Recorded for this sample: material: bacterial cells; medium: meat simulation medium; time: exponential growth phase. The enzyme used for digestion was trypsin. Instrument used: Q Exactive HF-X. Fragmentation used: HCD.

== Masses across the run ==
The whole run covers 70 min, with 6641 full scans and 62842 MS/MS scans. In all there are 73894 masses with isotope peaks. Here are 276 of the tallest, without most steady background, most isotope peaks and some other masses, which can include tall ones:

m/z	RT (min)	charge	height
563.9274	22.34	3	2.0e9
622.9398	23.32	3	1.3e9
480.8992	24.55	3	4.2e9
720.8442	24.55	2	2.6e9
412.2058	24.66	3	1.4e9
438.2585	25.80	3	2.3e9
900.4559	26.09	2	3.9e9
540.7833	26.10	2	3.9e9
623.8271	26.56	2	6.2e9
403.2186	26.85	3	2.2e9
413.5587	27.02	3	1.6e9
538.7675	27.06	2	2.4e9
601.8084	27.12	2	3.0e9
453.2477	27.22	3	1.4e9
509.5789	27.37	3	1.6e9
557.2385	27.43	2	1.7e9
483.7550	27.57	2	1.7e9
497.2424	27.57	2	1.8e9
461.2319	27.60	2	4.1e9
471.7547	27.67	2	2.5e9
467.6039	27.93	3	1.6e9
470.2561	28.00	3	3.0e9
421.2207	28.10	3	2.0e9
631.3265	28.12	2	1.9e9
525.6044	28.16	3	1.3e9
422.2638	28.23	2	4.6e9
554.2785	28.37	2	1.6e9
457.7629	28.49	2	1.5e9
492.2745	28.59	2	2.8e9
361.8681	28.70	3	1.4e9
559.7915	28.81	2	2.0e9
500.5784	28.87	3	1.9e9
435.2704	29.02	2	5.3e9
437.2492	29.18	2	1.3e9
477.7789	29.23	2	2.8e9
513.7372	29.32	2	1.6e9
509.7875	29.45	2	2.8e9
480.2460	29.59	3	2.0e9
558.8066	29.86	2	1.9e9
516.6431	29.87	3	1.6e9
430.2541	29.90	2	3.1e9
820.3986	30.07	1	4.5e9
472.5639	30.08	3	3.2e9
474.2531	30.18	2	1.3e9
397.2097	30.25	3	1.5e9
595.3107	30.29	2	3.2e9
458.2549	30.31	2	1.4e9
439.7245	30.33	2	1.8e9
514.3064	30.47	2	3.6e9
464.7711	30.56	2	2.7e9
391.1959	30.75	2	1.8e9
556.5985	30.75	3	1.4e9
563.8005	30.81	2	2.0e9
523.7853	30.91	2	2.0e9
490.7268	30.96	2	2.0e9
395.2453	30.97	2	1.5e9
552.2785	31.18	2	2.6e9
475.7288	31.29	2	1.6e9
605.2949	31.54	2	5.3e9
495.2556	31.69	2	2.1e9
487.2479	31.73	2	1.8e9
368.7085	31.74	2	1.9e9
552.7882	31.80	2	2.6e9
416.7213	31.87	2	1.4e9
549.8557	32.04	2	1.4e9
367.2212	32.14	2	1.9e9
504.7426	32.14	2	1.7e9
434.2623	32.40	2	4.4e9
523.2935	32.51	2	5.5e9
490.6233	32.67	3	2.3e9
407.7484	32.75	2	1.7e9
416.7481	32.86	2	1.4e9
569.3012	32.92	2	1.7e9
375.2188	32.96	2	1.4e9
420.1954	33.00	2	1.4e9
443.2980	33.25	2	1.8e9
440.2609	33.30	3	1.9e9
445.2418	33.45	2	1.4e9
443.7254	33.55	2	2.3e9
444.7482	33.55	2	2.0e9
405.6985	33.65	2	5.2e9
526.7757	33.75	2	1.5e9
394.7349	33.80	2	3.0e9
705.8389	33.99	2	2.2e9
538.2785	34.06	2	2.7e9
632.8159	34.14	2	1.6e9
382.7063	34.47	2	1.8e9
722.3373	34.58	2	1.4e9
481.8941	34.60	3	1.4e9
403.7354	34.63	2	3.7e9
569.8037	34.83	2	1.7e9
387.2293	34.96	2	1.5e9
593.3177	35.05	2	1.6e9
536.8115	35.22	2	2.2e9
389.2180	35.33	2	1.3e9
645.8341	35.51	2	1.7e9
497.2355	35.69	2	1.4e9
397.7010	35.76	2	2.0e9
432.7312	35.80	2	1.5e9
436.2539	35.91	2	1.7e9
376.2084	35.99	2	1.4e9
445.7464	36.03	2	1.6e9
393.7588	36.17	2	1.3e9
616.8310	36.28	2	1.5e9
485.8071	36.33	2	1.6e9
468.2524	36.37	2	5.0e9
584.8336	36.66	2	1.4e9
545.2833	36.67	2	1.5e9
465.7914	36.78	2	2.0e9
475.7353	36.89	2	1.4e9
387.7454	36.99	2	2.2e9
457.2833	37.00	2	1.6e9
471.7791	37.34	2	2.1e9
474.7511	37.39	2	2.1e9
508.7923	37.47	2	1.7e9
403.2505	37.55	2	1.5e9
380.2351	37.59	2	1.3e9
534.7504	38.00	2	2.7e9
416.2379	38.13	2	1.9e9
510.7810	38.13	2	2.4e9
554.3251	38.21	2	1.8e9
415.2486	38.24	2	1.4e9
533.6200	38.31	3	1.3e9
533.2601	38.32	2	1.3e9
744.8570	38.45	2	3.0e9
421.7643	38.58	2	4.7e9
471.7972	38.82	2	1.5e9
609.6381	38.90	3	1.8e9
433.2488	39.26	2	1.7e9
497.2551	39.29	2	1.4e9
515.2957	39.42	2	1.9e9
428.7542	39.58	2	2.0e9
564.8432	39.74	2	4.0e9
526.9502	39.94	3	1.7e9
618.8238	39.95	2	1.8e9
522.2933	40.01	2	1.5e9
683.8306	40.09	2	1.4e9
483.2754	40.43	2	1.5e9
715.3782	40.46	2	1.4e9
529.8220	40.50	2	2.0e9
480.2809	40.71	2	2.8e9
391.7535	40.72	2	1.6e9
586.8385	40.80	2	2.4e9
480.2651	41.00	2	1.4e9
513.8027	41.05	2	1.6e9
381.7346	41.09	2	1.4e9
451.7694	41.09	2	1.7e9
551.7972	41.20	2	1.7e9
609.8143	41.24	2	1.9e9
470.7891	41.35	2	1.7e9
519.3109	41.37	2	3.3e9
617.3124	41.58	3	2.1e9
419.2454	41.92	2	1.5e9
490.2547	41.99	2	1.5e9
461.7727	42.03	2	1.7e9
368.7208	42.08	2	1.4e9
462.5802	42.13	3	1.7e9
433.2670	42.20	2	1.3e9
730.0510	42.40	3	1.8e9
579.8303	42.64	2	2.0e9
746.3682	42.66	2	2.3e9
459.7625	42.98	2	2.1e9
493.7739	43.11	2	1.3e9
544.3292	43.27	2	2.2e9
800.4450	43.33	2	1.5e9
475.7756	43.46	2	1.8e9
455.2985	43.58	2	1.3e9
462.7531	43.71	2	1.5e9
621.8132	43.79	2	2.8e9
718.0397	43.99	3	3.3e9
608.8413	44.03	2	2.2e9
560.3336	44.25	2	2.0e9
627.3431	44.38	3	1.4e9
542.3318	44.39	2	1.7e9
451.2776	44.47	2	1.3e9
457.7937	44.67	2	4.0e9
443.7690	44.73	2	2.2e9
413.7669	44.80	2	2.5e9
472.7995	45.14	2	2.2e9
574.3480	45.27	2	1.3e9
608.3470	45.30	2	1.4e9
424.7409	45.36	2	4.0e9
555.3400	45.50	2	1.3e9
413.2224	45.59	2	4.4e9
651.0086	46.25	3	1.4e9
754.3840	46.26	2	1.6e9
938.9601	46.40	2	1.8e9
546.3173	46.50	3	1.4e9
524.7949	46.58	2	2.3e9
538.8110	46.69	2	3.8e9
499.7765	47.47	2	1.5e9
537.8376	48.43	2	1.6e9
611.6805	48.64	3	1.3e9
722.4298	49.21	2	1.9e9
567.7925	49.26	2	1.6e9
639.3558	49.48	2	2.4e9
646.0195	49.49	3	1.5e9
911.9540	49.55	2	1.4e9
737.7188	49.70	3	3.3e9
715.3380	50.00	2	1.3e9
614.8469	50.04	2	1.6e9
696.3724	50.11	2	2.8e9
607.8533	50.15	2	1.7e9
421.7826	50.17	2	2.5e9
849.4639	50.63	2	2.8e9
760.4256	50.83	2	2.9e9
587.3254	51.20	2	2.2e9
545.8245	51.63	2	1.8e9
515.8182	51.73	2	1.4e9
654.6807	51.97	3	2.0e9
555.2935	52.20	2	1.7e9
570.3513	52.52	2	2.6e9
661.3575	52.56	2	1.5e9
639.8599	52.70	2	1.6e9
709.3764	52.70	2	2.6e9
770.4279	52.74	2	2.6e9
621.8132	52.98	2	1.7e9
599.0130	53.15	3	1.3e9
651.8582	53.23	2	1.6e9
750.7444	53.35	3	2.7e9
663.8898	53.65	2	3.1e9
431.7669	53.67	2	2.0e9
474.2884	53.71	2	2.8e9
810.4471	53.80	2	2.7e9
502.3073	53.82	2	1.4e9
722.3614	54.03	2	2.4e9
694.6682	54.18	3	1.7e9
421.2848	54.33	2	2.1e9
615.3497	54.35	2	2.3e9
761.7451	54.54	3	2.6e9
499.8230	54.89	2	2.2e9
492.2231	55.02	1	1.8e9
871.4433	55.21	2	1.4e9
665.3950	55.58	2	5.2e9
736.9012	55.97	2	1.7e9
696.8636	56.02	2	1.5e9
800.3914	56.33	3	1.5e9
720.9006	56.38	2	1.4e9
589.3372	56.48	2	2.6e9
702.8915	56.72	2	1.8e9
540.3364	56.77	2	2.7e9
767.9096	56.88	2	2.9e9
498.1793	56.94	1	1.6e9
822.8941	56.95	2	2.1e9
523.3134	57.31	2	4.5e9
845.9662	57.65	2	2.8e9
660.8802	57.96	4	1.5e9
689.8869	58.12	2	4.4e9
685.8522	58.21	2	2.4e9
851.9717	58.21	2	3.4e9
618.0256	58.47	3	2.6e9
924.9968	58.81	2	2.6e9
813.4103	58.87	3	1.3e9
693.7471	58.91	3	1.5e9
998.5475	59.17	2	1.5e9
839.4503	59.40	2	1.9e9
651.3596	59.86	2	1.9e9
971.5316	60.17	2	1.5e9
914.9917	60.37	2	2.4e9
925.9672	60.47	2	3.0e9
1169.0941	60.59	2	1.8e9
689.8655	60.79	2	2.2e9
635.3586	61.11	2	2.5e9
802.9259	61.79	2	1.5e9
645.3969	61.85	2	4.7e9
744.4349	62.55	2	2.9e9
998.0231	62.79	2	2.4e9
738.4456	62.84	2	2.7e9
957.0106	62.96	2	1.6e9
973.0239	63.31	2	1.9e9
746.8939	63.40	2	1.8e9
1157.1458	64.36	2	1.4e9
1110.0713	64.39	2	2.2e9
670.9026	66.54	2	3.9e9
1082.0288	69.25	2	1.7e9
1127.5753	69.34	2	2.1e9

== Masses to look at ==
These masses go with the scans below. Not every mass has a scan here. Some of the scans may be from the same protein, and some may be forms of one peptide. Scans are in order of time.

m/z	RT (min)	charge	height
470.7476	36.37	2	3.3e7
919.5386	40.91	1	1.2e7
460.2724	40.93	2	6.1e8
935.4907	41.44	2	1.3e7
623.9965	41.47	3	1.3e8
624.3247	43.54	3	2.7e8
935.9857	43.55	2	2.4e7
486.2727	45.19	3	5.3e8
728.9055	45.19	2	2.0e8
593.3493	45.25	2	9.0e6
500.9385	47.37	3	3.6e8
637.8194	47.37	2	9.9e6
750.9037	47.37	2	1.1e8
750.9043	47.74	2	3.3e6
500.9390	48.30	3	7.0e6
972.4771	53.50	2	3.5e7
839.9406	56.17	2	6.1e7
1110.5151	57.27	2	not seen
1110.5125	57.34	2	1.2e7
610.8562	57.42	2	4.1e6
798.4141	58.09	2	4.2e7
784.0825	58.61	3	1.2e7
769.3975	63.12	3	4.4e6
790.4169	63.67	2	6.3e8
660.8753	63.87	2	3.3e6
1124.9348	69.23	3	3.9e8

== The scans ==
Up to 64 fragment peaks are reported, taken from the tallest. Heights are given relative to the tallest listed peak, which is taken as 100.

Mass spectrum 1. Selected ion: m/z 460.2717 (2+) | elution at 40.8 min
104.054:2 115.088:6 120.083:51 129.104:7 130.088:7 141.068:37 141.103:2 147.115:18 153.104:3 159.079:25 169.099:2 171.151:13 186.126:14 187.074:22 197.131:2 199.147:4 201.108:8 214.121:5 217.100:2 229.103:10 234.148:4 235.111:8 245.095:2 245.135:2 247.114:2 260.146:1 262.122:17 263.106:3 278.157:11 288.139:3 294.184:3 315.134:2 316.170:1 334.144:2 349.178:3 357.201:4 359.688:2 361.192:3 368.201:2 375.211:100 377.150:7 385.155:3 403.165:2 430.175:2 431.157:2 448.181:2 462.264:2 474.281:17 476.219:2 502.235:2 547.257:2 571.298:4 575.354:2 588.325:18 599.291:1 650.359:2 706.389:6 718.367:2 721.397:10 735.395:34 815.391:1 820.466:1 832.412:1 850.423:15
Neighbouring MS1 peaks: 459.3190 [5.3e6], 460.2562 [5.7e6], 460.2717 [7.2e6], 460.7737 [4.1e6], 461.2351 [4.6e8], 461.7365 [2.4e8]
Candidate peptides:
- VVAGGEIFK [98%]
Source protein: Acetate kinase (ackA, A0AAW9K028)
Identified fragments: 120.08 (Imm-F), 129.10 (y1-18), 130.09 (y1-17), 147.12 (y1), 171.15 (a2), 199.15 (b2), 260.15 (y4-17^2), 294.18 (y2), 315.13 (int(AGGE)), 650.36 (y6), 721.40 (y7), 820.47 (y8)
Likely co-fragmented peptide: ADFNVPMK, charge 2, m/z 461.23; its peaks: 187.07 (b2), 278.16 (y2), 334.14 (b3), 375.21 (y3), 474.28 (y4), 547.26 (b5), 588.33 (y5), 735.40 (y6), 850.42 (y7)

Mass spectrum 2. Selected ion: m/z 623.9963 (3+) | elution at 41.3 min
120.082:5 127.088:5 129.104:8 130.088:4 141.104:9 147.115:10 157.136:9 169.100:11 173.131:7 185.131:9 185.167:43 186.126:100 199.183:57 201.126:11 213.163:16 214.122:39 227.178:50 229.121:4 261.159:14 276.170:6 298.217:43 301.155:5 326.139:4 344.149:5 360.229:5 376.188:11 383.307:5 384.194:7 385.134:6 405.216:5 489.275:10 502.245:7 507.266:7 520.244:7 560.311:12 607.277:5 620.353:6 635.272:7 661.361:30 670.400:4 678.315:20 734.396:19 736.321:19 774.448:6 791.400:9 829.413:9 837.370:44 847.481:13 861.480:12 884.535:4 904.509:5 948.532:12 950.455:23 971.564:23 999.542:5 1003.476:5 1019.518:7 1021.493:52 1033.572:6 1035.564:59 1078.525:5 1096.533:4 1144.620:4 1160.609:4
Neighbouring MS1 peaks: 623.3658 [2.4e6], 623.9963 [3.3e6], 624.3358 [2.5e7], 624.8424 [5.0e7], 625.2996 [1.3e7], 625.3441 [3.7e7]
Candidate peptides:
- LVSC(cam)HLGNGASITAIDGGK [99%]
Source protein: Acetate kinase (ackA, A0AAW9K028)
Identified fragments: 129.10 (y1-18), 130.09 (y1-17), 147.12 (y1), 185.17 (a2), 186.13 (y2-18), 213.16 (b2), 261.16 (y3), 376.19 (y4), 385.13 (int(SC(cam)H)), 489.28 (y5), 560.31 (y6), 661.36 (y7), 774.45 (y8), 829.41 (y17^2), 861.48 (y9), 1078.53 (b11-18), 1096.53 (b11), 1160.61 (y13)
Likely co-fragmented peptide: LLALTTDDNSGK, charge 2, m/z 624.34; its peaks: 227.18 (b2), 298.22 (b3), 405.22 (y4), 520.24 (y5), 635.27 (y6), 736.32 (y7), 837.37 (y8), 950.46 (y9), 1021.49 (y10)

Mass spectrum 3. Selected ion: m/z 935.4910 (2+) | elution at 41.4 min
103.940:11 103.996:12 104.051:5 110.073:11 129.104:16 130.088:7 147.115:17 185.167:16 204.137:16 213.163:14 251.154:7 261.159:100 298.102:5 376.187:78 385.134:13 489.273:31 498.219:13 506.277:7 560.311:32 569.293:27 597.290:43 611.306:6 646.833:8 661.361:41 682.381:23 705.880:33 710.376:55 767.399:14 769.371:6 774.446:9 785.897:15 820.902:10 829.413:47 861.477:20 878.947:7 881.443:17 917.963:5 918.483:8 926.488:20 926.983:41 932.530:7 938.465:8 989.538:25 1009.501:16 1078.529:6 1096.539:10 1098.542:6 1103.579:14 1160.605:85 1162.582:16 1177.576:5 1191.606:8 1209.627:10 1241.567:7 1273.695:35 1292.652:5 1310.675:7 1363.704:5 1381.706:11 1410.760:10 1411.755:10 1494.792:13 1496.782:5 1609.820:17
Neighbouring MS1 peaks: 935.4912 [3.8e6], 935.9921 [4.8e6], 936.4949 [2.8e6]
Same neutral mass as scan 2, at another charge and at about the same time. Shared peaks include scan 2's y4, y5, y6, y7, y8, y9, y13 and y17^2.
Candidate peptides:
- LVSC(cam)HLGNGASITAIDGGK [99%]
Source protein: Acetate kinase (ackA, A0AAW9K028)
Identified fragments: 110.07 (Imm-H), 129.10 (y1-18), 130.09 (y1-17), 147.12 (y1), 185.17 (a2), 204.14 (y2), 213.16 (b2), 251.15 (int(HL)), 261.16 (y3), 298.10 (int(C(cam)H)), 376.19 (y4), 385.13 (int(SC(cam)H)), 489.27 (y5), 498.22 (int(SC(cam)HL)), 560.31 (y6), 569.29 (a5), 597.29 (b5), 646.83 (b13-18^2), 661.36 (y7), 682.38 (a6), 705.88 (y15^2), 710.38 (b6), 767.40 (b7), 774.45 (y8), 785.90 (y16^2), 820.90 (y17-17^2), 829.41 (y17^2), 861.48 (y9), 878.95 (y18^2), 881.44 (b8), 926.49 (parent-18^2), 926.98 (parent-17^2), 938.47 (b9), 989.54 (y11), 1009.50 (b10), 1078.53 (b11-18), 1096.54 (b11), 1103.58 (y12), 1160.61 (y13), 1191.61 (b12-18), 1209.63 (b12), 1273.70 (y14), 1292.65 (b13-18), 1310.68 (b13), 1363.70 (b14-18), 1381.71 (b14), 1410.76 (y15), 1411.76 (y15 isotope), 1494.79 (b15), 1609.82 (b16)

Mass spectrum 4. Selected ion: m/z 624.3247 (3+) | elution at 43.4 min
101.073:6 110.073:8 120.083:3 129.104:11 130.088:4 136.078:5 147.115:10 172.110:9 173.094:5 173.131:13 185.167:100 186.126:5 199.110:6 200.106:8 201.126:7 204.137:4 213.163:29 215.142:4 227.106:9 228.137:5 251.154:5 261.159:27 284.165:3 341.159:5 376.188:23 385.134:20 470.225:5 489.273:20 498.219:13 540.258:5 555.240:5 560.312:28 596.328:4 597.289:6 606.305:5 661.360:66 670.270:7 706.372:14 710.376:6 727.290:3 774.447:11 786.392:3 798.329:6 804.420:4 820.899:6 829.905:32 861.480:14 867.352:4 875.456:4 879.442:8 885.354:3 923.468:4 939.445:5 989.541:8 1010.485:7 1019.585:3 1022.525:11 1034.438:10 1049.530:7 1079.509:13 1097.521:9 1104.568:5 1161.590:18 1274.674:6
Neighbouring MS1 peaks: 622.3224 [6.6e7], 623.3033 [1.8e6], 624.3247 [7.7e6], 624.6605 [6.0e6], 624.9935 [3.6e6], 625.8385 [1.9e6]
Against scan 3, this peptide measures about 0.98 Da heavier. Recurring here: scan 3's y3, y4, y5, y6, y7, y8, y9 and y11. Moved by the same mass: that scan's b9 to 939.45, b10 to 1010.49, b11 to 1097.52, y12 to 1104.57, y13 to 1161.59.
Candidate peptides:
- LVSC(cam)HLGN(deam)GASITAIDGGK [99%]
Source protein: Acetate kinase (ackA, A0AAW9K028)
Identified fragments: 110.07 (Imm-H), 129.10 (y1-18), 130.09 (y1-17), 147.12 (y1), 173.09 (int(TA)), 173.13 (int(SI-28)), 185.17 (a2), 186.13 (y2-18), 201.13 (int(SI)), 204.14 (y2), 213.16 (b2), 215.14 (int(IT)), 251.15 (int(HL)), 261.16 (y3), 376.19 (y4), 385.13 (int(SC(cam)H)), 470.23 (b9^2), 489.27 (y5), 498.22 (int(SC(cam)HL)), 540.26 (b11-18^2), 560.31 (y6), 597.29 (b5), 661.36 (y7), 706.37 (y15^2), 710.38 (b6), 774.45 (y8), 786.39 (y16^2), 820.90 (y17-18^2), 829.91 (y17^2), 861.48 (y9), 879.44 (y18^2), 939.45 (b9), 989.54 (y11), 1010.49 (b10), 1079.51 (b11-18), 1097.52 (b11), 1104.57 (y12), 1161.59 (y13), 1274.67 (y14)

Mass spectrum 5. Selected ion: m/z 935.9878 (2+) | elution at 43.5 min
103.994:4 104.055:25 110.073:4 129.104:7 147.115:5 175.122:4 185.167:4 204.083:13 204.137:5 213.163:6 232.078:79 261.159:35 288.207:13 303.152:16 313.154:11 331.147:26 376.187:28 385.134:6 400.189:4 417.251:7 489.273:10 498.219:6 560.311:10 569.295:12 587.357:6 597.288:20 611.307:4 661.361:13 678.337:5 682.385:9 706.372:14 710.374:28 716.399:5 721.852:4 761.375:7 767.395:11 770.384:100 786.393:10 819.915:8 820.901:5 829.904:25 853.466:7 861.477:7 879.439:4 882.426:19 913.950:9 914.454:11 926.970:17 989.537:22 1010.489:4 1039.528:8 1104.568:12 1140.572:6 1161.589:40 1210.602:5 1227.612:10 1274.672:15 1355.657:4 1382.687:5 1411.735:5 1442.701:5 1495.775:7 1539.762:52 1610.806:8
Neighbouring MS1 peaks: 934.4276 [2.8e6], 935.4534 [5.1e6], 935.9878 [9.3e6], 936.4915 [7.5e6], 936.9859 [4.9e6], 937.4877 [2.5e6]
The same neutral mass as scan 4, in a different charge state and at about the same time. Recurring here: scan 4's y11, y12, y13, y14, y15^2, y16^2, y17^2 and y18^2.
Candidate peptides:
- LVSC(cam)HLGN(deam)GASITAIDGGK [99%]
Source protein: Acetate kinase (ackA, A0AAW9K028)
Identified fragments: 110.07 (Imm-H), 129.10 (y1-18), 147.12 (y1), 185.17 (a2), 204.14 (y2), 213.16 (b2), 261.16 (y3), 376.19 (y4), 385.13 (int(SC(cam)H)), 489.27 (y5), 498.22 (int(SC(cam)HL)), 560.31 (y6), 569.30 (a5), 597.29 (b5), 661.36 (y7), 706.37 (y15^2), 710.37 (b6), 767.40 (b7), 786.39 (y16^2), 820.90 (y17-18^2), 829.90 (y17^2), 861.48 (y9), 879.44 (y18^2), 882.43 (b8), 926.97 (parent-18^2), 989.54 (y11), 1010.49 (b10), 1104.57 (y12), 1161.59 (y13), 1210.60 (b12), 1274.67 (y14), 1382.69 (b14), 1411.74 (y15), 1495.78 (b15), 1610.81 (b16)

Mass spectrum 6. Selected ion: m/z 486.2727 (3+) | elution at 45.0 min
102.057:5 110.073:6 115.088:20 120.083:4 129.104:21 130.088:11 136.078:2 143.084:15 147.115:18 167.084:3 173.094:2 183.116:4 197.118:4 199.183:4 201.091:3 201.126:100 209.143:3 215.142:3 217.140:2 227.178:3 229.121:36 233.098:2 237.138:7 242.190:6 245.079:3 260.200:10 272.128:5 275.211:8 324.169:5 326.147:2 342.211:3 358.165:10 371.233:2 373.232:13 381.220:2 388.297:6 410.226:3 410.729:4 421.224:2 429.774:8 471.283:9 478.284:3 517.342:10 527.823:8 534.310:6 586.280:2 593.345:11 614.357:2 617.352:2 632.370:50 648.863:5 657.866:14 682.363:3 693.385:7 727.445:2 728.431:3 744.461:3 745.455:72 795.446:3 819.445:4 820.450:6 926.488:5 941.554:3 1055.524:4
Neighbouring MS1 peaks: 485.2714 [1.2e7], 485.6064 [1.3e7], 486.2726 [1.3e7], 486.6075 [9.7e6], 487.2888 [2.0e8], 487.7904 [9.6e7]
Candidate peptides:
- AAEMLGRPLEELK [99%]
Source protein: Acetate kinase (ackA, A0AAW9K028)
Identified fragments: 102.06 (Imm-E), 115.09 (a2), 129.10 (y1-18), 130.09 (y1-17), 143.08 (b2), 147.12 (y1), 242.19 (y2-18), 260.20 (y2), 272.13 (b3), 371.23 (y3-18), 471.28 (y8^2), 527.82 (y9^2), 593.35 (y10^2), 648.86 (y11-18^2), 657.87 (y11^2), 693.39 (y12^2), 728.43 (y6), 941.55 (y8)
Likely co-fragmented peptide: HVSPITPNNLFSK, charge 3, m/z 485.27; its peaks: 237.14 (b2), 324.17 (b3), 381.22 (y3), 421.22 (b4), 534.31 (b5), 819.45 (y7)

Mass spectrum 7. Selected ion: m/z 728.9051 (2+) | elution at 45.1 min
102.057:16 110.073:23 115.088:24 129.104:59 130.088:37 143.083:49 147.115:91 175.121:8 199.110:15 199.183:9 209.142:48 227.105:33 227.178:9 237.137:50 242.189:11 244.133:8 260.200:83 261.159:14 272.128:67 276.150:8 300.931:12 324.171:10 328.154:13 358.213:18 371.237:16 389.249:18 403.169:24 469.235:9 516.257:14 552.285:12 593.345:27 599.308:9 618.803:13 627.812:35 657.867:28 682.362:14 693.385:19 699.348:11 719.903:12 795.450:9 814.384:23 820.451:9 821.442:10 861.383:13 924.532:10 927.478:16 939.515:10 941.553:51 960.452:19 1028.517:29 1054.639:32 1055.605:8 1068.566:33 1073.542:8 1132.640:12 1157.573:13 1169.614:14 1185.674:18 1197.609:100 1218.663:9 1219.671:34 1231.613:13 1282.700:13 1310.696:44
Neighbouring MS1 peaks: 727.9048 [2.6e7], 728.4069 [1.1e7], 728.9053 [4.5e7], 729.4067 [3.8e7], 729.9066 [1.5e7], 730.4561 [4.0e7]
The same neutral mass as scan 6, in a different charge state and at about the same time. Shared peaks include that scan's b2, b3, y1, y2, y8, y10^2, y11^2 and y12^2.
Candidate peptides:
- AAEMLGRPLEELK [99%]
Source protein: Acetate kinase (ackA, A0AAW9K028)
Identified fragments: 102.06 (Imm-E), 115.09 (a2), 129.10 (y1-18), 130.09 (y1-17), 143.08 (b2), 147.12 (y1), 242.19 (y2-18), 244.13 (a3), 260.20 (y2), 272.13 (b3), 371.24 (y3-18), 403.17 (b4), 469.24 (int(PLEE)), 516.26 (b5), 593.35 (y10^2), 599.31 (b11^2), 657.87 (y11^2), 693.39 (y12^2), 719.90 (parent-18^2), 924.53 (y8-17), 939.52 (b9), 941.55 (y8), 1054.64 (y9), 1068.57 (b10), 1169.61 (a11), 1185.67 (y10), 1197.61 (b11), 1282.70 (a12), 1310.70 (b12)
Likely co-fragmented peptide: LLSAIVEQQADDR, charge 2, m/z 729.39; its peaks: 175.12 (y1), 227.18 (b2), 861.38 (y7), 960.45 (y8), 1073.54 (y9), 1231.61 (y11)

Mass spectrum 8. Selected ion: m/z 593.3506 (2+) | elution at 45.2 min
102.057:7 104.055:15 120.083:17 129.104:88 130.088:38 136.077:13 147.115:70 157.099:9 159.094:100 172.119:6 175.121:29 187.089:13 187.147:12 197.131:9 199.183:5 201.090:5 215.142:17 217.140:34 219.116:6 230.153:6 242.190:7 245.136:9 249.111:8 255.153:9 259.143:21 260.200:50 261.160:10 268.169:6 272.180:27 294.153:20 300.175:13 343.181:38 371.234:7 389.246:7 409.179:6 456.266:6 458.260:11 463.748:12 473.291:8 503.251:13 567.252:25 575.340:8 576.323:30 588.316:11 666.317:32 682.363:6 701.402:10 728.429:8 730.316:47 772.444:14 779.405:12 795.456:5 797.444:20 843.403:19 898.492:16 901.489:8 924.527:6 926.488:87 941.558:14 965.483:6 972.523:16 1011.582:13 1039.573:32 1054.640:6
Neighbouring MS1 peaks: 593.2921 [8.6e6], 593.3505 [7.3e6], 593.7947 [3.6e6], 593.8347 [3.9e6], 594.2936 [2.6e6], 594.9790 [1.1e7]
Compared with scan 7, this peptide measures about 271.11 Da lighter. Shared peaks include that scan's y1, y2, y8 and y9. Shifted by that mass, divided by the ion's charge: scan 7's b10 to 797.44 (b7 here), b11 to 926.49 (b8 here), b11^2 to 463.75 (b8^2 here), b12 to 1039.57 (b9 here).
Candidate peptides:
- MLGRPLEELK [90%]
Source protein: Acetate kinase (ackA, A0AAW9K028)
Identified fragments: 102.06 (Imm-E), 104.06 (Imm-M), 129.10 (y1-18), 130.09 (y1-17), 147.12 (y1), 217.14 (a2), 242.19 (y2-18), 245.14 (b2), 260.20 (y2), 371.23 (y3-18), 389.25 (y3), 458.26 (b4), 463.75 (b8^2), 728.43 (y6), 797.44 (b7), 898.49 (a8), 924.53 (y8-17), 926.49 (b8), 941.56 (y8), 1011.58 (a9), 1039.57 (b9), 1054.64 (y9)

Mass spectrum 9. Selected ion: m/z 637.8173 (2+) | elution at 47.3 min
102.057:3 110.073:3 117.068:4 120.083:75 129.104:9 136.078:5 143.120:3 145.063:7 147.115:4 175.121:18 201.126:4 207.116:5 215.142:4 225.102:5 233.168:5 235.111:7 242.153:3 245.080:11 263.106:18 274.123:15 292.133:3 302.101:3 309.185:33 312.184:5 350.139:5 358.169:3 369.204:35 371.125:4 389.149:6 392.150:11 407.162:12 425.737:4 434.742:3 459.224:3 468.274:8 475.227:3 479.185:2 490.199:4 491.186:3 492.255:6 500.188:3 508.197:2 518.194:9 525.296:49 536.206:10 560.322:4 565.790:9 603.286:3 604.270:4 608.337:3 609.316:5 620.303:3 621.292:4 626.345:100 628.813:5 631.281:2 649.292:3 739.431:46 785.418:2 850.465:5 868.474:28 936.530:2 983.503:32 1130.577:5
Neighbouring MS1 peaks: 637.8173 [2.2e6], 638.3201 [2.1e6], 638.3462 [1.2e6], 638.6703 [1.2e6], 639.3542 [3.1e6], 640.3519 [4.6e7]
Candidate peptides:
- GSFDEITGVGHR [99%]
Source protein: Acetate kinase (ackA, A0AAW9K028)
Identified fragments: 102.06 (Imm-E), 110.07 (Imm-H), 117.07 (a2), 120.08 (Imm-F), 145.06 (b2), 175.12 (y1), 207.12 (int(SF-28)), 215.14 (int(IT)), 235.11 (int(SF)), 245.08 (int(DE)), 263.11 (int(FD)), 274.12 (b3-18), 292.13 (b3), 312.18 (y2), 350.14 (int(SFD)), 369.20 (y3), 389.15 (b4-18), 392.15 (int(FDE)), 407.16 (b4), 425.74 (y8-18^2), 434.74 (y8^2), 468.27 (y4), 479.19 (int(SFDE)), 492.26 (y9^2), 518.19 (b5-18), 525.30 (y5), 536.21 (b5), 565.79 (y10^2), 608.34 (y6-18), 609.32 (y6-17), 621.29 (a6), 626.35 (y6), 628.81 (parent-18^2), 631.28 (b6-18), 649.29 (b6), 739.43 (y7), 850.47 (y8-18), 868.47 (y8), 983.50 (y9), 1130.58 (y10)

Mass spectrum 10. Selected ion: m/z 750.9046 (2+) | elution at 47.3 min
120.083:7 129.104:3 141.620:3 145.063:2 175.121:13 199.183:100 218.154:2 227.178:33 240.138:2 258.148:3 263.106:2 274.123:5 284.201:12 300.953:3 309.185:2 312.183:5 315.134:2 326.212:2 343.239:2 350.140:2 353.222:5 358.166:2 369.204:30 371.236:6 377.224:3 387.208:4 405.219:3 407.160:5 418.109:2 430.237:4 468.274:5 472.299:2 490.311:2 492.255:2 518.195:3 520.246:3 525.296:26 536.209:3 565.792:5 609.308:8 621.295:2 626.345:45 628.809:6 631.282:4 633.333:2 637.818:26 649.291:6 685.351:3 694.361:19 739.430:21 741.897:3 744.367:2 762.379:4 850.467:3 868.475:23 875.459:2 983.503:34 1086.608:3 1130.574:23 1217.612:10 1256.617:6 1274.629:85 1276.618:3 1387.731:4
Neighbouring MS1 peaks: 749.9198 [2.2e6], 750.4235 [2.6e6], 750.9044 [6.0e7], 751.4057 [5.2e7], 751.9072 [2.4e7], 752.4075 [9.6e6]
Against scan 9, this peptide measures about 226.17 Da heavier. The two peak together, so the shorter may have broken off the longer in the ion source. Shared peaks include scan 9's y5, y6, y7, y8, y9, y9^2, y10 and y10^2. Shifted by that mass: that scan's b2 to 371.24 (b4 here), b4 to 633.33 (b6 here), b5 to 762.38 (b7 here), b6 to 875.46 (b8 here).
Candidate peptides:
- IIGSFDEITGVGHR [99%]
Source protein: Acetate kinase (ackA, A0AAW9K028)
Identified fragments: 120.08 (Imm-F), 145.06 (int(GS)), 175.12 (y1), 199.18 (a2), 227.18 (b2), 240.14 (int(IGS-18)), 258.15 (int(IGS)), 263.11 (int(FD)), 284.20 (b3), 312.18 (y2), 343.24 (a4), 350.14 (int(SFD)), 353.22 (b4-18), 358.17 (int(DEI)), 369.20 (y3), 371.24 (b4), 405.22 (int(IGSF)), 407.16 (int(GSFD)), 468.27 (y4), 492.26 (y9^2), 525.30 (y5), 565.79 (y10^2), 609.31 (y11^2), 626.35 (y6), 628.81 (y12-18^2), 633.33 (b6), 637.82 (y12^2), 685.35 (y13-18^2), 694.36 (y13^2), 739.43 (y7), 741.90 (parent-18^2), 744.37 (b7-18), 762.38 (b7), 850.47 (y8-18), 868.48 (y8), 875.46 (b8), 983.50 (y9), 1130.57 (y10), 1217.61 (y11), 1256.62 (y12-18), 1274.63 (y12)

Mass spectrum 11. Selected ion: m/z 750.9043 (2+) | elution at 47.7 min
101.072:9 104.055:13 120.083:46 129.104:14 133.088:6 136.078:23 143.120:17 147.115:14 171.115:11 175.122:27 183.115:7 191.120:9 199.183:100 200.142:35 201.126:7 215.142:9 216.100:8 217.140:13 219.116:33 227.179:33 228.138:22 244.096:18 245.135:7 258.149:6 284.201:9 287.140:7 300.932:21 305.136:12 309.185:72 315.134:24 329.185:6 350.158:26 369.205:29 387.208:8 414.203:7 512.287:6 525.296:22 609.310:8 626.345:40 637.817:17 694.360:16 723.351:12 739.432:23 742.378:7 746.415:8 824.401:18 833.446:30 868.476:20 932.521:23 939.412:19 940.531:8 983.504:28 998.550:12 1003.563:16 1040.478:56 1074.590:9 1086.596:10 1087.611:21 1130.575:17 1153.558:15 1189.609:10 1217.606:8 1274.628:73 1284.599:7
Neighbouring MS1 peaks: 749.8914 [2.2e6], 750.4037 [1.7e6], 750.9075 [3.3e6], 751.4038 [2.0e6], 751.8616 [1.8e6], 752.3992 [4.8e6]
Same precursor as scan 10 and at about the same time. The peaks in common include that scan's y8, y9, y10, y11, y11^2, y12, y12^2 and y13^2.
Candidate peptides:
- IIGSFDEITGVGHR [99%]
Source protein: Acetate kinase (ackA, A0AAW9K028)
Identified fragments: 120.08 (Imm-F), 143.12 (int(IG-28)), 171.12 (int(IG)), 175.12 (y1), 199.18 (a2), 215.14 (int(IT)), 227.18 (b2), 258.15 (int(IGS)), 284.20 (b3), 369.21 (y3), 525.30 (y5), 609.31 (y11^2), 626.35 (y6), 637.82 (y12^2), 694.36 (y13^2), 739.43 (y7), 868.48 (y8), 983.50 (y9), 1130.58 (y10), 1217.61 (y11), 1274.63 (y12)
Likely co-fragmented peptide: FAMITDTGYVNDR, charge 2, m/z 751.86; its peaks: 219.12 (b2), 350.16 (b3), 723.35 (y6), 824.40 (y7), 1040.48 (y9), 1153.56 (y10), 1284.60 (y11)

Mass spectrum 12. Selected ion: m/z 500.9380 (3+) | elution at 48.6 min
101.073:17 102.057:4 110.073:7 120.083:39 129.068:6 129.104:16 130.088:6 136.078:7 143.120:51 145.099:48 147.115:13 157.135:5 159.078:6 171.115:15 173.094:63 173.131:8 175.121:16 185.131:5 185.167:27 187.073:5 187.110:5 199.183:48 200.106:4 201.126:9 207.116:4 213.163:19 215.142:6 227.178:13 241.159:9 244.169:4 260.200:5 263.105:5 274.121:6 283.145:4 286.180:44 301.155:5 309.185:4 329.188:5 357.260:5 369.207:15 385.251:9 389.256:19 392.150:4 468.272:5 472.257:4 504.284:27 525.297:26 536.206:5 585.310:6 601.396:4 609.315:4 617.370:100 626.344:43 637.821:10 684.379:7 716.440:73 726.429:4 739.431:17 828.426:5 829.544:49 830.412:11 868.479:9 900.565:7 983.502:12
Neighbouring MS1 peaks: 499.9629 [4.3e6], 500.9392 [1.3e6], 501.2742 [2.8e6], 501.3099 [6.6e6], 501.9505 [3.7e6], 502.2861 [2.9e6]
The same neutral mass as scan 11, at another charge. Shared peaks include scan 11's y1, y3, y5, y6, y7, y8, y9 and y12^2.
Candidate peptides:
- IIGSFDEITGVGHR [99%]
Source protein: Acetate kinase (ackA, A0AAW9K028)
Identified fragments: 102.06 (Imm-E), 110.07 (Imm-H), 120.08 (Imm-F), 175.12 (y1), 199.18 (a2), 227.18 (b2), 369.21 (y3), 392.15 (int(FDE)), 468.27 (y4), 525.30 (y5), 609.32 (y6-17), 626.34 (y6), 637.82 (y12^2), 739.43 (y7), 868.48 (y8), 983.50 (y9)
Likely co-fragmented peptide: TALVIDTLR, charge 2, m/z 501.31; its peaks: 173.09 (b2), 286.18 (b3), 385.25 (b4), 389.26 (y3), 504.28 (y4), 617.37 (y5), 716.44 (y6), 900.57 (y8)

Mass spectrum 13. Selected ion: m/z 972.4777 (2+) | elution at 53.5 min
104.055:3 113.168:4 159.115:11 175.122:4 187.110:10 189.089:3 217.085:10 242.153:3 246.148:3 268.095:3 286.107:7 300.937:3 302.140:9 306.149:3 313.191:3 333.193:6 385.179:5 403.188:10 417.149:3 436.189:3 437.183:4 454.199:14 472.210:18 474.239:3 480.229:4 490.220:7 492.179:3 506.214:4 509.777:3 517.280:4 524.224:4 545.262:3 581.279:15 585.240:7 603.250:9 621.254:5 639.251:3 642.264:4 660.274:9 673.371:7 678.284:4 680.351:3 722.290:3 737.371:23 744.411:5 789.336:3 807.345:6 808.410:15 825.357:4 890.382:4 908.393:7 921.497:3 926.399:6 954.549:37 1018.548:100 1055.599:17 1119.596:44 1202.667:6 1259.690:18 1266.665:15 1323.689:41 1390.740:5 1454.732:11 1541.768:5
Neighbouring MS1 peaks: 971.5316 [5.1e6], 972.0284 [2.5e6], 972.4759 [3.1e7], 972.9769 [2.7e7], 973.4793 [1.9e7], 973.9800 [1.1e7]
Candidate peptides:
- SVDTSMGFTPLAGVTM(ox)GTR [99%]
Source protein: Acetate kinase (ackA, A0AAW9K028)
Identified fragments: 104.06 (Imm-M), 159.12 (a2), 175.12 (y1), 187.11 (b2), 189.09 (int(TS)), 217.09 (int(DT)), 242.15 (int(LAG)), 302.14 (b3), 306.15 (int(GFT)), 333.19 (y3), 385.18 (b4-18), 403.19 (b4), 472.21 (b5-18), 480.23 (y4), 490.22 (b5), 509.78 (y10^2), 517.28 (y5-64), 581.28 (y5), 603.25 (b6-18), 660.27 (b7-18), 673.37 (y7-64), 678.28 (b7), 680.35 (y6), 737.37 (y7), 744.41 (y8-64), 807.35 (b8-18), 808.41 (y8), 825.36 (b8), 908.39 (b9-18), 921.50 (y9), 926.40 (b9), 954.55 (y10-64), 1018.55 (y10), 1055.60 (y11-64), 1119.60 (y11), 1202.67 (y12-64), 1259.69 (y13-64), 1266.67 (y12), 1323.69 (y13), 1390.74 (y14-64), 1454.73 (y14), 1541.77 (y15)

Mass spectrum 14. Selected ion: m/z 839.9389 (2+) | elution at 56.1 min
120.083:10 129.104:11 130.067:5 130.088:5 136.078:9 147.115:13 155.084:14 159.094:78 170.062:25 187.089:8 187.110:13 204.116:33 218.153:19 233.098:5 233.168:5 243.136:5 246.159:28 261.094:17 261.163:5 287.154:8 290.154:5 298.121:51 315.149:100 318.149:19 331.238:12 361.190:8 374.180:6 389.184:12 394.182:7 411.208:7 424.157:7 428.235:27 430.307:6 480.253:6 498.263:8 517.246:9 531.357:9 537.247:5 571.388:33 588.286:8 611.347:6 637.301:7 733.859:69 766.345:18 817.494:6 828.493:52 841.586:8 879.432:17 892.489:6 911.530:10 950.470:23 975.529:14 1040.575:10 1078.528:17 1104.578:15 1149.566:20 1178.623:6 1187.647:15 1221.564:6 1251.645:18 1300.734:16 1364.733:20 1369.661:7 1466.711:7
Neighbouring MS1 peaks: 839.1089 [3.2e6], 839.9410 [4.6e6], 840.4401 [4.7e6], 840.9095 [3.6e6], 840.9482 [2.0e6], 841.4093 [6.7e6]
Candidate peptides:
- WQLFEM(ox)PAETVIAK [99%]
Source protein: Acetate kinase (ackA, A0AAW9K028)
Identified fragments: 120.08 (Imm-F), 129.10 (y1-18), 130.09 (y1-17), 147.12 (y1), 159.09 (Imm-W), 218.15 (y2), 233.17 (int(LF-28)), 261.16 (int(LF)), 287.15 (a2), 298.12 (b2-17), 315.15 (b2), 331.24 (y3), 411.21 (b3-17), 424.16 (int(FEM(ox))), 428.24 (b3), 430.31 (y4), 498.26 (int(PAETV)), 531.36 (y5), 537.25 (int(LFEM(ox))), 611.35 (int(PAETVI)), 828.49 (y8), 911.53 (y9-64), 975.53 (y9), 1040.58 (y10-64), 1104.58 (y10), 1187.65 (y11-64), 1251.65 (y11), 1300.73 (y12-64), 1364.73 (y12)
Likely co-fragmented peptide: DVPGYAQAIEEFDAR, charge 2, m/z 840.91; its peaks: 246.16 (y2), 361.19 (y3), 637.30 (y5), 766.35 (y6), 879.43 (y7), 950.47 (y8), 1078.53 (y9), 1149.57 (y10), 1369.66 (y12), 1466.71 (y13)

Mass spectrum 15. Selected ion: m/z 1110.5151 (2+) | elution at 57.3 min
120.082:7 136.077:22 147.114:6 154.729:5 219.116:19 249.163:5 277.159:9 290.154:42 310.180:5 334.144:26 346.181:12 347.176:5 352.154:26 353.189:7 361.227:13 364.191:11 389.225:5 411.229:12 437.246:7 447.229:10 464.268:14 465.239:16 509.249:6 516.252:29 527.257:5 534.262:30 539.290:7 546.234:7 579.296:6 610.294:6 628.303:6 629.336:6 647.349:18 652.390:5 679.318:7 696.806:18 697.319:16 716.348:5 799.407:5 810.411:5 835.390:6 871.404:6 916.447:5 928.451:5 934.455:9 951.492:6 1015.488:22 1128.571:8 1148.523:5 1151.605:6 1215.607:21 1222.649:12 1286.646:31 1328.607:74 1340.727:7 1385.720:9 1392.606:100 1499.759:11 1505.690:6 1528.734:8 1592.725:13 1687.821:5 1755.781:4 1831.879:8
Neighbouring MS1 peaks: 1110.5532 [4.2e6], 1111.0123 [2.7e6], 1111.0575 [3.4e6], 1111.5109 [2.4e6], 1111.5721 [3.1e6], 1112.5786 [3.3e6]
Candidate peptides:
- TSYLYSIPM(ox)NYYEDFAAR [99%]
Source protein: Acetate kinase (ackA, A0AAW9K028)
Identified fragments: 120.08 (Imm-F), 136.08 (Imm-Y), 334.14 (b3-18), 346.18 (int(SYL-18)), 352.15 (b3), 364.19 (int(SYL)), 437.25 (a4), 447.23 (b4-18), 464.27 (y4), 465.24 (b4), 527.26 (int(SYLY)), 579.30 (y5), 610.29 (b5-18), 628.30 (b5), 696.81 (y11^2), 810.41 (b7-18), 871.40 (y7), 1148.52 (y9), 1328.61 (y11-64), 1392.61 (y11), 1505.69 (y12), 1528.73 (y13-64), 1592.73 (y13), 1755.78 (y14)
Likely co-fragmented peptide: FAAVGSGMNVASLSEM(ox)LQTYK, charge 2, m/z 1110.55; its peaks: 147.11 (y1), 219.12 (b2), 290.15 (b3), 310.18 (y2), 389.23 (b4), 411.23 (y3), 539.29 (y4), 799.41 (y6), 835.39 (b9), 928.45 (y7), 934.46 (b10), 1015.49 (y8), 1128.57 (y9), 1215.61 (y10), 1286.65 (y11), 1385.72 (y12), 1499.76 (y13), 1687.82 (y15), 1831.88 (y17)

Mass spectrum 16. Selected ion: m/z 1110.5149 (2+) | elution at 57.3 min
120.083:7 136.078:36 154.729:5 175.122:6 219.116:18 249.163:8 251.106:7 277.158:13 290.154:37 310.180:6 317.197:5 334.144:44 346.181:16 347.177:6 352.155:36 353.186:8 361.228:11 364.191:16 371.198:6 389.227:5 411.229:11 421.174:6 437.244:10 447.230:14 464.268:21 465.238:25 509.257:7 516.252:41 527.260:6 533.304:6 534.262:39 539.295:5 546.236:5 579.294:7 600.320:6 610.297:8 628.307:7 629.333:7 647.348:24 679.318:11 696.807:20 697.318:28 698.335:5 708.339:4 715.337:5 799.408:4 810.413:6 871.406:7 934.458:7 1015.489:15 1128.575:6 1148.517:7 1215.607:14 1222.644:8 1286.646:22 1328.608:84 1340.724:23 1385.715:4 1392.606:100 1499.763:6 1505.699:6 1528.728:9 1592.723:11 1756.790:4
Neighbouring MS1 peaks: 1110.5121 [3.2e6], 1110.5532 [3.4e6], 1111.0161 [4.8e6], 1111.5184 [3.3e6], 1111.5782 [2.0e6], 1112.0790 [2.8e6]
The same precursor as scan 15 and at about the same time. Recurring here: scan 15's y4, y5, y7, y9, y11, y11^2, y12 and y13.
Candidate peptides:
- TSYLYSIPM(ox)NYYEDFAAR [99%]
Source protein: Acetate kinase (ackA, A0AAW9K028)
Identified fragments: 120.08 (Imm-F), 136.08 (Imm-Y), 175.12 (y1), 249.16 (int(YL-28)), 251.11 (int(SY)), 277.16 (int(YL)), 317.20 (y3), 334.14 (b3-18), 346.18 (int(SYL-18)), 352.16 (b3), 364.19 (int(SYL)), 437.24 (a4), 447.23 (b4-18), 464.27 (y4), 465.24 (b4), 527.26 (int(SYLY)), 579.29 (y5), 610.30 (b5-18), 628.31 (b5), 696.81 (y11^2), 708.34 (y6), 715.34 (b6), 810.41 (b7-18), 871.41 (y7), 1148.52 (y9), 1328.61 (y11-64), 1392.61 (y11), 1505.70 (y12), 1528.73 (y13-64), 1592.72 (y13)
Likely co-fragmented peptide: FAAVGSGMNVASLSEM(ox)LQTYK, charge 2, m/z 1110.55; its peaks: 219.12 (b2), 290.15 (b3), 310.18 (y2), 411.23 (y3), 799.41 (y6), 934.46 (b10), 1015.49 (y8), 1128.58 (y9), 1215.61 (y10), 1286.65 (y11), 1385.72 (y12), 1499.76 (y13)

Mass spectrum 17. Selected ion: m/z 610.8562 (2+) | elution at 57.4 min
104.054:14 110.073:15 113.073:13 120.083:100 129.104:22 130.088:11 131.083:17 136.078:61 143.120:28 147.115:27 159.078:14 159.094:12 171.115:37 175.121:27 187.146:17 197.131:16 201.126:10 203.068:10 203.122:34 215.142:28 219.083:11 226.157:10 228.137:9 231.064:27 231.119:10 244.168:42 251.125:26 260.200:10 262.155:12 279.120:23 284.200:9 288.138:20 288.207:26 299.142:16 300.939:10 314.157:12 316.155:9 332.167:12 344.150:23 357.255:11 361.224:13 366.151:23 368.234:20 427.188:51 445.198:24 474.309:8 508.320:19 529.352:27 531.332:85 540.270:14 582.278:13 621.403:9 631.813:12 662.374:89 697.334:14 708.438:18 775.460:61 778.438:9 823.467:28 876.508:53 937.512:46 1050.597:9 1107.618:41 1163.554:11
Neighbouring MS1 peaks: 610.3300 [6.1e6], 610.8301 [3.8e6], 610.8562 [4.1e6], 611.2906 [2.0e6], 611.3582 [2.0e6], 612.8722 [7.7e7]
Candidate peptides:
- IGLNDSIFTIK [99%]
Source protein: Acetate kinase (ackA, A0AAW9K028)
Identified fragments: 120.08 (Imm-F), 129.10 (y1-18), 130.09 (y1-17), 143.12 (a2), 147.12 (y1), 171.12 (b2), 260.20 (y2), 284.20 (b3), 316.16 (int(DSI)), 508.32 (y4), 621.40 (y5), 708.44 (y6), 823.47 (y7), 937.51 (y8), 1050.60 (y9), 1107.62 (y10)
Likely co-fragmented peptide: DDLTLMGIVSR, charge 2, m/z 610.33; its peaks: 175.12 (y1), 231.06 (b2), 262.16 (y2), 344.15 (b3), 361.22 (y3), 445.20 (b4), 474.31 (y4), 531.33 (y5), 662.37 (y6), 775.46 (y7), 876.51 (y8)

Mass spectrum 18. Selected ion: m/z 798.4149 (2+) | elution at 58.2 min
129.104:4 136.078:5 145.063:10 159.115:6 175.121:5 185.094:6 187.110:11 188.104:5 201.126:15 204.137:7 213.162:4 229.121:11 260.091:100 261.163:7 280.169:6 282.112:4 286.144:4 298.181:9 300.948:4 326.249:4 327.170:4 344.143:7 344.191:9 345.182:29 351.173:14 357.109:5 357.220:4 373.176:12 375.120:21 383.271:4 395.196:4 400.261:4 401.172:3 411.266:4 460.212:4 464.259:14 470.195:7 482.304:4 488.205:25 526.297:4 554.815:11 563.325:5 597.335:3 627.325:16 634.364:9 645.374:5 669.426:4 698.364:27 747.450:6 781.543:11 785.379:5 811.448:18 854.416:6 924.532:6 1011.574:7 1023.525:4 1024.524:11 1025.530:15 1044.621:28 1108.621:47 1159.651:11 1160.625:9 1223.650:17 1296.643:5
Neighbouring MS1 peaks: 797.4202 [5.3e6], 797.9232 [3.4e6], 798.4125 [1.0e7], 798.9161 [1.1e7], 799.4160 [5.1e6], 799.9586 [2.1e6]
Candidate peptides:
- SGDIDPSLIAYLM(ox)GK [99%]
Source protein: Acetate kinase (ackA, A0AAW9K028)
Identified fragments: 129.10 (y1-18), 136.08 (Imm-Y), 145.06 (b2), 185.09 (int(PS)), 187.11 (y2-17), 201.13 (int(SL)), 204.14 (y2), 229.12 (int(DI)), 260.09 (b3), 280.17 (int(PSL-18)), 286.14 (int(GDI)), 298.18 (int(PSL)), 345.18 (a4), 351.17 (y3), 373.18 (b4), 400.26 (y4-64), 401.17 (int(GDID)), 411.27 (int(PSLI)), 460.21 (a5), 464.26 (y4), 470.20 (b5-18), 482.30 (int(PSLIA)), 488.21 (b5), 554.82 (y10^2), 563.33 (y5-64), 627.33 (y5), 634.36 (y6-64), 698.36 (y6), 747.45 (y7-64), 785.38 (b8), 811.45 (y7), 924.53 (y8), 1011.57 (y9), 1044.62 (y10-64), 1108.62 (y10), 1159.65 (y11-64), 1223.65 (y11)

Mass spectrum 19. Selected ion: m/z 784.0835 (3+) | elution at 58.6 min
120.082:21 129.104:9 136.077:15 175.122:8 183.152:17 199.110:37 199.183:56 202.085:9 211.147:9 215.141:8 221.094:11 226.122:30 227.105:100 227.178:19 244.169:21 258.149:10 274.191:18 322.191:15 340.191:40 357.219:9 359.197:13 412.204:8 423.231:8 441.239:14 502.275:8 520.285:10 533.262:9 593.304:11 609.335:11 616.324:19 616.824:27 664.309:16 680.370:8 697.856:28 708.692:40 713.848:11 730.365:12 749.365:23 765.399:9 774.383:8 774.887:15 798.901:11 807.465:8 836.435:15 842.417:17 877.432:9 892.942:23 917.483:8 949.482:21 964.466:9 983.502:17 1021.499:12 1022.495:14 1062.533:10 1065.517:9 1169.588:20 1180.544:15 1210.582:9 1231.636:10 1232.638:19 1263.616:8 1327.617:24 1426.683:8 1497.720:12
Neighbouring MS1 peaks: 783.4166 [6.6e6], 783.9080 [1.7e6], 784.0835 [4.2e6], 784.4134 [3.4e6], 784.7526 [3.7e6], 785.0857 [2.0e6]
Candidate peptides:
- LLPEITSVAVFDTSFHTTM(ox)PK [99%]
Source protein: Acetate kinase (ackA, A0AAW9K028)
Identified fragments: 120.08 (Imm-F), 129.10 (y1-18), 199.18 (a2), 227.18 (b2), 244.17 (y2), 258.15 (int(SVA)), 340.19 (int(LPE)), 357.22 (int(SVAV)), 359.20 (int(TSVA)), 441.24 (int(PEIT)), 533.26 (y9^2), 593.30 (y5), 664.31 (y11^2), 708.69 (y19^3), 713.85 (y12^2), 730.37 (y6), 749.37 (y13^2), 798.90 (y14^2), 842.42 (y15^2), 877.43 (y7), 892.94 (y16^2), 917.48 (y17-64^2), 949.48 (y17^2), 964.47 (y8), 1062.53 (y19^2), 1065.52 (y9), 1180.54 (y10), 1263.62 (y11-64), 1327.62 (y11), 1426.68 (y12), 1497.72 (y13)

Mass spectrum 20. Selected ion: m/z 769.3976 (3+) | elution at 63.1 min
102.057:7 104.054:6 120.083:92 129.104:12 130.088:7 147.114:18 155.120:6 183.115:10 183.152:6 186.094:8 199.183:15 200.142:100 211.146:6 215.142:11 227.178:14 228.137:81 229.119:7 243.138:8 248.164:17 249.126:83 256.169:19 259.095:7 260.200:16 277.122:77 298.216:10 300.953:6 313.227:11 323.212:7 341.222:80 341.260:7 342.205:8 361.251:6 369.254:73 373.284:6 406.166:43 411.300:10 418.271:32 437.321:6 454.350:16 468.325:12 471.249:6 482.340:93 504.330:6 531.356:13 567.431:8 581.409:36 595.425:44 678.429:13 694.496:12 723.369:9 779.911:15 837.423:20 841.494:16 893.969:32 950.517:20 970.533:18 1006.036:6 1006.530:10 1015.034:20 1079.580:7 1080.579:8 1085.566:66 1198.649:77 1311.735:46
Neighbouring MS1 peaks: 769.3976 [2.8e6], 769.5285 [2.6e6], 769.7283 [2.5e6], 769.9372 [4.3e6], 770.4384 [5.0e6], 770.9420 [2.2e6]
Candidate peptides:
- FEEILDINDHEFAVEMLLK selected as M+1 [99%]
Source protein: Acetate kinase (ackA, A0AAW9K028)
Identified fragments: 102.06 (Imm-E), 104.05 (Imm-M), 120.08 (Imm-F), 129.10 (y1-18), 130.09 (y1-17), 147.11 (y1), 249.13 (a2), 260.20 (y2), 277.12 (b2), 342.21 (int(ILD)), 373.28 (y3), 406.17 (b3), 471.25 (int(EILD)), 504.33 (y4), 723.37 (y12^2), 779.91 (y13^2), 837.42 (y14^2), 893.97 (y15^2), 950.52 (y16^2), 1006.04 (y17-18^2), 1006.53 (y17-18^2 isotope), 1015.03 (y17^2), 1198.65 (y10-18)

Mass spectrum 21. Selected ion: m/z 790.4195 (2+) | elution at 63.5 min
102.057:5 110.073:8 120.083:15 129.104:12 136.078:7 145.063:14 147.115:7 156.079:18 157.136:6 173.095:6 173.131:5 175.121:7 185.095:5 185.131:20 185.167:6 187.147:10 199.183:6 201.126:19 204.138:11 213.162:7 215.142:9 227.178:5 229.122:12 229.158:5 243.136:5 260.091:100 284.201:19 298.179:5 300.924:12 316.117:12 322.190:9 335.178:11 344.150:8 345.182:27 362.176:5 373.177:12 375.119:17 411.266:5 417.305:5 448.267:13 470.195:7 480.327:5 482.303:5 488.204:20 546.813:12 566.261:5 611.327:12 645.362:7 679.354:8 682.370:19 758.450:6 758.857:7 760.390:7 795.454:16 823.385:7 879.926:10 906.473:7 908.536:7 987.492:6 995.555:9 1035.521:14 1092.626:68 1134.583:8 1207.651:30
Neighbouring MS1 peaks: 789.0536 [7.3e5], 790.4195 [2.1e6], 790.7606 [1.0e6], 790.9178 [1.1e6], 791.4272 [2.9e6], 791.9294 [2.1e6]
Compared with scan 18, the neutral mass is about 15.99 Da lighter. Shared peaks include that scan's b2, b3, b4, b5 and y2. Shifted by that mass: scan 18's y3 to 335.18, y4 to 448.27, y5 to 611.33, y6 to 682.37, y7 to 795.45.
Candidate peptides:
- SGDIDPSLIAYLMGK [99%]
Source protein: Acetate kinase (ackA, A0AAW9K028)
Identified fragments: 129.10 (y1-18), 136.08 (Imm-Y), 145.06 (b2), 147.12 (y1), 157.14 (int(IA-28)), 173.13 (int(SL-28)), 185.10 (int(PS)), 185.13 (int(IA)), 199.18 (int(LI-28)), 201.13 (int(SL)), 204.14 (y2), 227.18 (int(LI)), 229.12 (int(DI)), 260.09 (b3), 298.18 (int(PSL)), 335.18 (y3), 344.15 (int(DID)), 345.18 (a4), 373.18 (b4), 411.27 (int(PSLI)), 448.27 (y4), 470.20 (b5-18), 482.30 (int(PSLIA)), 488.20 (b5), 546.81 (y10^2), 611.33 (y5), 682.37 (y6), 795.45 (y7), 908.54 (y8), 1092.63 (y10), 1207.65 (y11)

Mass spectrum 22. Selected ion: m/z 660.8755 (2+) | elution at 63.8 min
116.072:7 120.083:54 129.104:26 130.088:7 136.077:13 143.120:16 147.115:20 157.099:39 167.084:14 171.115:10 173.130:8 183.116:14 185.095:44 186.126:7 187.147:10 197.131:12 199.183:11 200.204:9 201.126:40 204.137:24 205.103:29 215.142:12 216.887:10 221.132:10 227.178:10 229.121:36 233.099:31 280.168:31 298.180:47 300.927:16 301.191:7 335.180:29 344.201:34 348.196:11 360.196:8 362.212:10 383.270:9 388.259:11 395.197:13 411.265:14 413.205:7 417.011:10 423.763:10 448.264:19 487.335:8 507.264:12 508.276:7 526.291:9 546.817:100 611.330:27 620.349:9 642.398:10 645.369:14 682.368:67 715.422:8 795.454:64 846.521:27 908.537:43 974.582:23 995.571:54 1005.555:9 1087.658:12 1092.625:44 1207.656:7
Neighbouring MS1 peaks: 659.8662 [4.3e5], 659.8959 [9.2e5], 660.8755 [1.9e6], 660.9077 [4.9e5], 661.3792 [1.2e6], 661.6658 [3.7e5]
Relative to scan 21, this peptide measures about 259.09 Da lighter. The peaks in common include scan 21's y4, y5, y6, y7, y8, y10, y10^2 and y11. Shifted by that mass: that scan's b5 to 229.12 (b2 here).
Candidate peptides:
- IDPSLIAYLMGK [99%]
Source protein: Acetate kinase (ackA, A0AAW9K028)
Identified fragments: 129.10 (y1-18), 130.09 (y1-17), 136.08 (Imm-Y), 147.12 (y1), 157.10 (int(PS-28)), 167.08 (int(PS-18)), 185.10 (int(PS)), 186.13 (y2-18), 199.18 (int(LI-28)), 201.13 (a2), 204.14 (y2), 227.18 (int(LI)), 229.12 (b2), 298.18 (a3), 335.18 (y3), 348.20 (int(IAY)), 395.20 (b4-18), 411.27 (int(PSLI)), 413.21 (b4), 448.26 (y4), 526.29 (b5), 546.82 (y10^2), 611.33 (y5), 645.37 (int(PSLIAY)), 682.37 (y6), 795.45 (y7), 908.54 (y8), 995.57 (y9), 1092.63 (y10), 1207.66 (y11)

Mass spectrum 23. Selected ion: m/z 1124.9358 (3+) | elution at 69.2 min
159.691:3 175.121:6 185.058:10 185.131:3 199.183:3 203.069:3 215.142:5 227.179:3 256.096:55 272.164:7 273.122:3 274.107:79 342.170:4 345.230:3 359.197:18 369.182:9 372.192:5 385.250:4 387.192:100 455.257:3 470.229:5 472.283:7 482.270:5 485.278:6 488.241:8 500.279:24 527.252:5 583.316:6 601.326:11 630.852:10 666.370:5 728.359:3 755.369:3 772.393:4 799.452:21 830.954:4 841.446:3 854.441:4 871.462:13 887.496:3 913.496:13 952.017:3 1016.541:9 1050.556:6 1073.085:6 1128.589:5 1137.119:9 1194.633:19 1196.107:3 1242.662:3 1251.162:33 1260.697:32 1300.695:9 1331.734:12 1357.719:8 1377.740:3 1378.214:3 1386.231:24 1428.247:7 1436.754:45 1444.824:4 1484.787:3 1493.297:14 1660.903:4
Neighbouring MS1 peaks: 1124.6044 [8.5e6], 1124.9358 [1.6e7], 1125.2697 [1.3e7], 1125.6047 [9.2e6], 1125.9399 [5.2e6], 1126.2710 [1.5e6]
Candidate peptides:
- DSALITGNVLDQIEELSELAPLHNPANATGIR selected as M+1 [90%]
Identified fragments: 175.12 (y1), 185.06 (b2-18), 185.13 (int(AL)), 199.18 (int(LI-28)), 203.07 (b2), 215.14 (int(IT)), 227.18 (int(LI)), 256.10 (b3-18), 272.16 (int(SAL)), 273.12 (int(TGN)), 274.11 (b3), 345.23 (y3), 359.20 (a4), 369.18 (b4-18), 372.19 (int(TGNV)), 385.25 (int(SALI)), 387.19 (b4), 472.28 (a5), 482.27 (b5-18), 500.28 (b5), 583.32 (b6-18), 601.33 (b6), 630.85 (y12^2), 666.37 (y13^2), 755.37 (b8-17), 772.39 (b8), 799.45 (y8), 830.95 (y16^2), 854.44 (b9-17), 871.46 (b9), 887.50 (y17^2), 913.50 (y9), 952.02 (y18^2), 1016.54 (y19^2), 1050.56 (y10), 1073.09 (y20^2), 1128.59 (y21-17^2), 1137.12 (y21^2), 1194.63 (y22^2), 1251.16 (y23^2), 1260.70 (y12), 1300.70 (y24^2), 1331.73 (y13), 1357.72 (y25^2), 1386.23 (y26^2), 1428.25 (b27^2), 1436.75 (y27^2), 1444.82 (y14), 1484.79 (y28-17^2), 1493.30 (y28^2), 1660.90 (y16)

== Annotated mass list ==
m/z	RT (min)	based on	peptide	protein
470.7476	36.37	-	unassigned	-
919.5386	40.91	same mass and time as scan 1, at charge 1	VVAGGEIFK	ackA
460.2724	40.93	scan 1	VVAGGEIFK	ackA
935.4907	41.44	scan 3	LVSC(cam)HLGNGASITAIDGGK	ackA
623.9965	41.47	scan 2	LVSC(cam)HLGNGASITAIDGGK	ackA
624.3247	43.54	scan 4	LVSC(cam)HLGN(deam)GASITAIDGGK	ackA
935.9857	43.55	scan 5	LVSC(cam)HLGN(deam)GASITAIDGGK	ackA
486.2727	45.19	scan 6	AAEMLGRPLEELK	ackA
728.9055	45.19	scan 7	AAEMLGRPLEELK	ackA
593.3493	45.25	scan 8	MLGRPLEELK	ackA
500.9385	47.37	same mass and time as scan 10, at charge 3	IIGSFDEITGVGHR	ackA
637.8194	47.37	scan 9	GSFDEITGVGHR	ackA
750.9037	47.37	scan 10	IIGSFDEITGVGHR	ackA
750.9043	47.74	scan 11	IIGSFDEITGVGHR	ackA
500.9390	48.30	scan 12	IIGSFDEITGVGHR	ackA
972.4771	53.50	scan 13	SVDTSMGFTPLAGVTM(ox)GTR	ackA
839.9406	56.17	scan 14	WQLFEM(ox)PAETVIAK	ackA
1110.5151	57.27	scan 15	TSYLYSIPM(ox)NYYEDFAAR	ackA
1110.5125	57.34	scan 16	TSYLYSIPM(ox)NYYEDFAAR	ackA
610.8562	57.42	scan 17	IGLNDSIFTIK	ackA
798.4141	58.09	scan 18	SGDIDPSLIAYLM(ox)GK	ackA
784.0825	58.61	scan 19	LLPEITSVAVFDTSFHTTM(ox)PK	ackA
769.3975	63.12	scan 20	FEEILDINDHEFAVEMLLK selected as M+1	ackA
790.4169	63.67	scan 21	SGDIDPSLIAYLMGK	ackA
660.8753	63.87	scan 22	IDPSLIAYLMGK	ackA
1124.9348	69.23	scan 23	DSALITGNVLDQIEELSELAPLHNPANATGIR selected as M+1	-

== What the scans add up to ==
- Scans 1, 2, 3, 4, 5, 6, 7, 8, 9, 10, 11, 12, 13, 14, 15, 16, 17, 18, 19, 20, 21 and 22: 14 peptides of Acetate kinase (ackA, A0AAW9K028). These scans cover residues 16-29, 35-45, 52-70, 77-99, 136-174 and 190-255 of its 396 residues.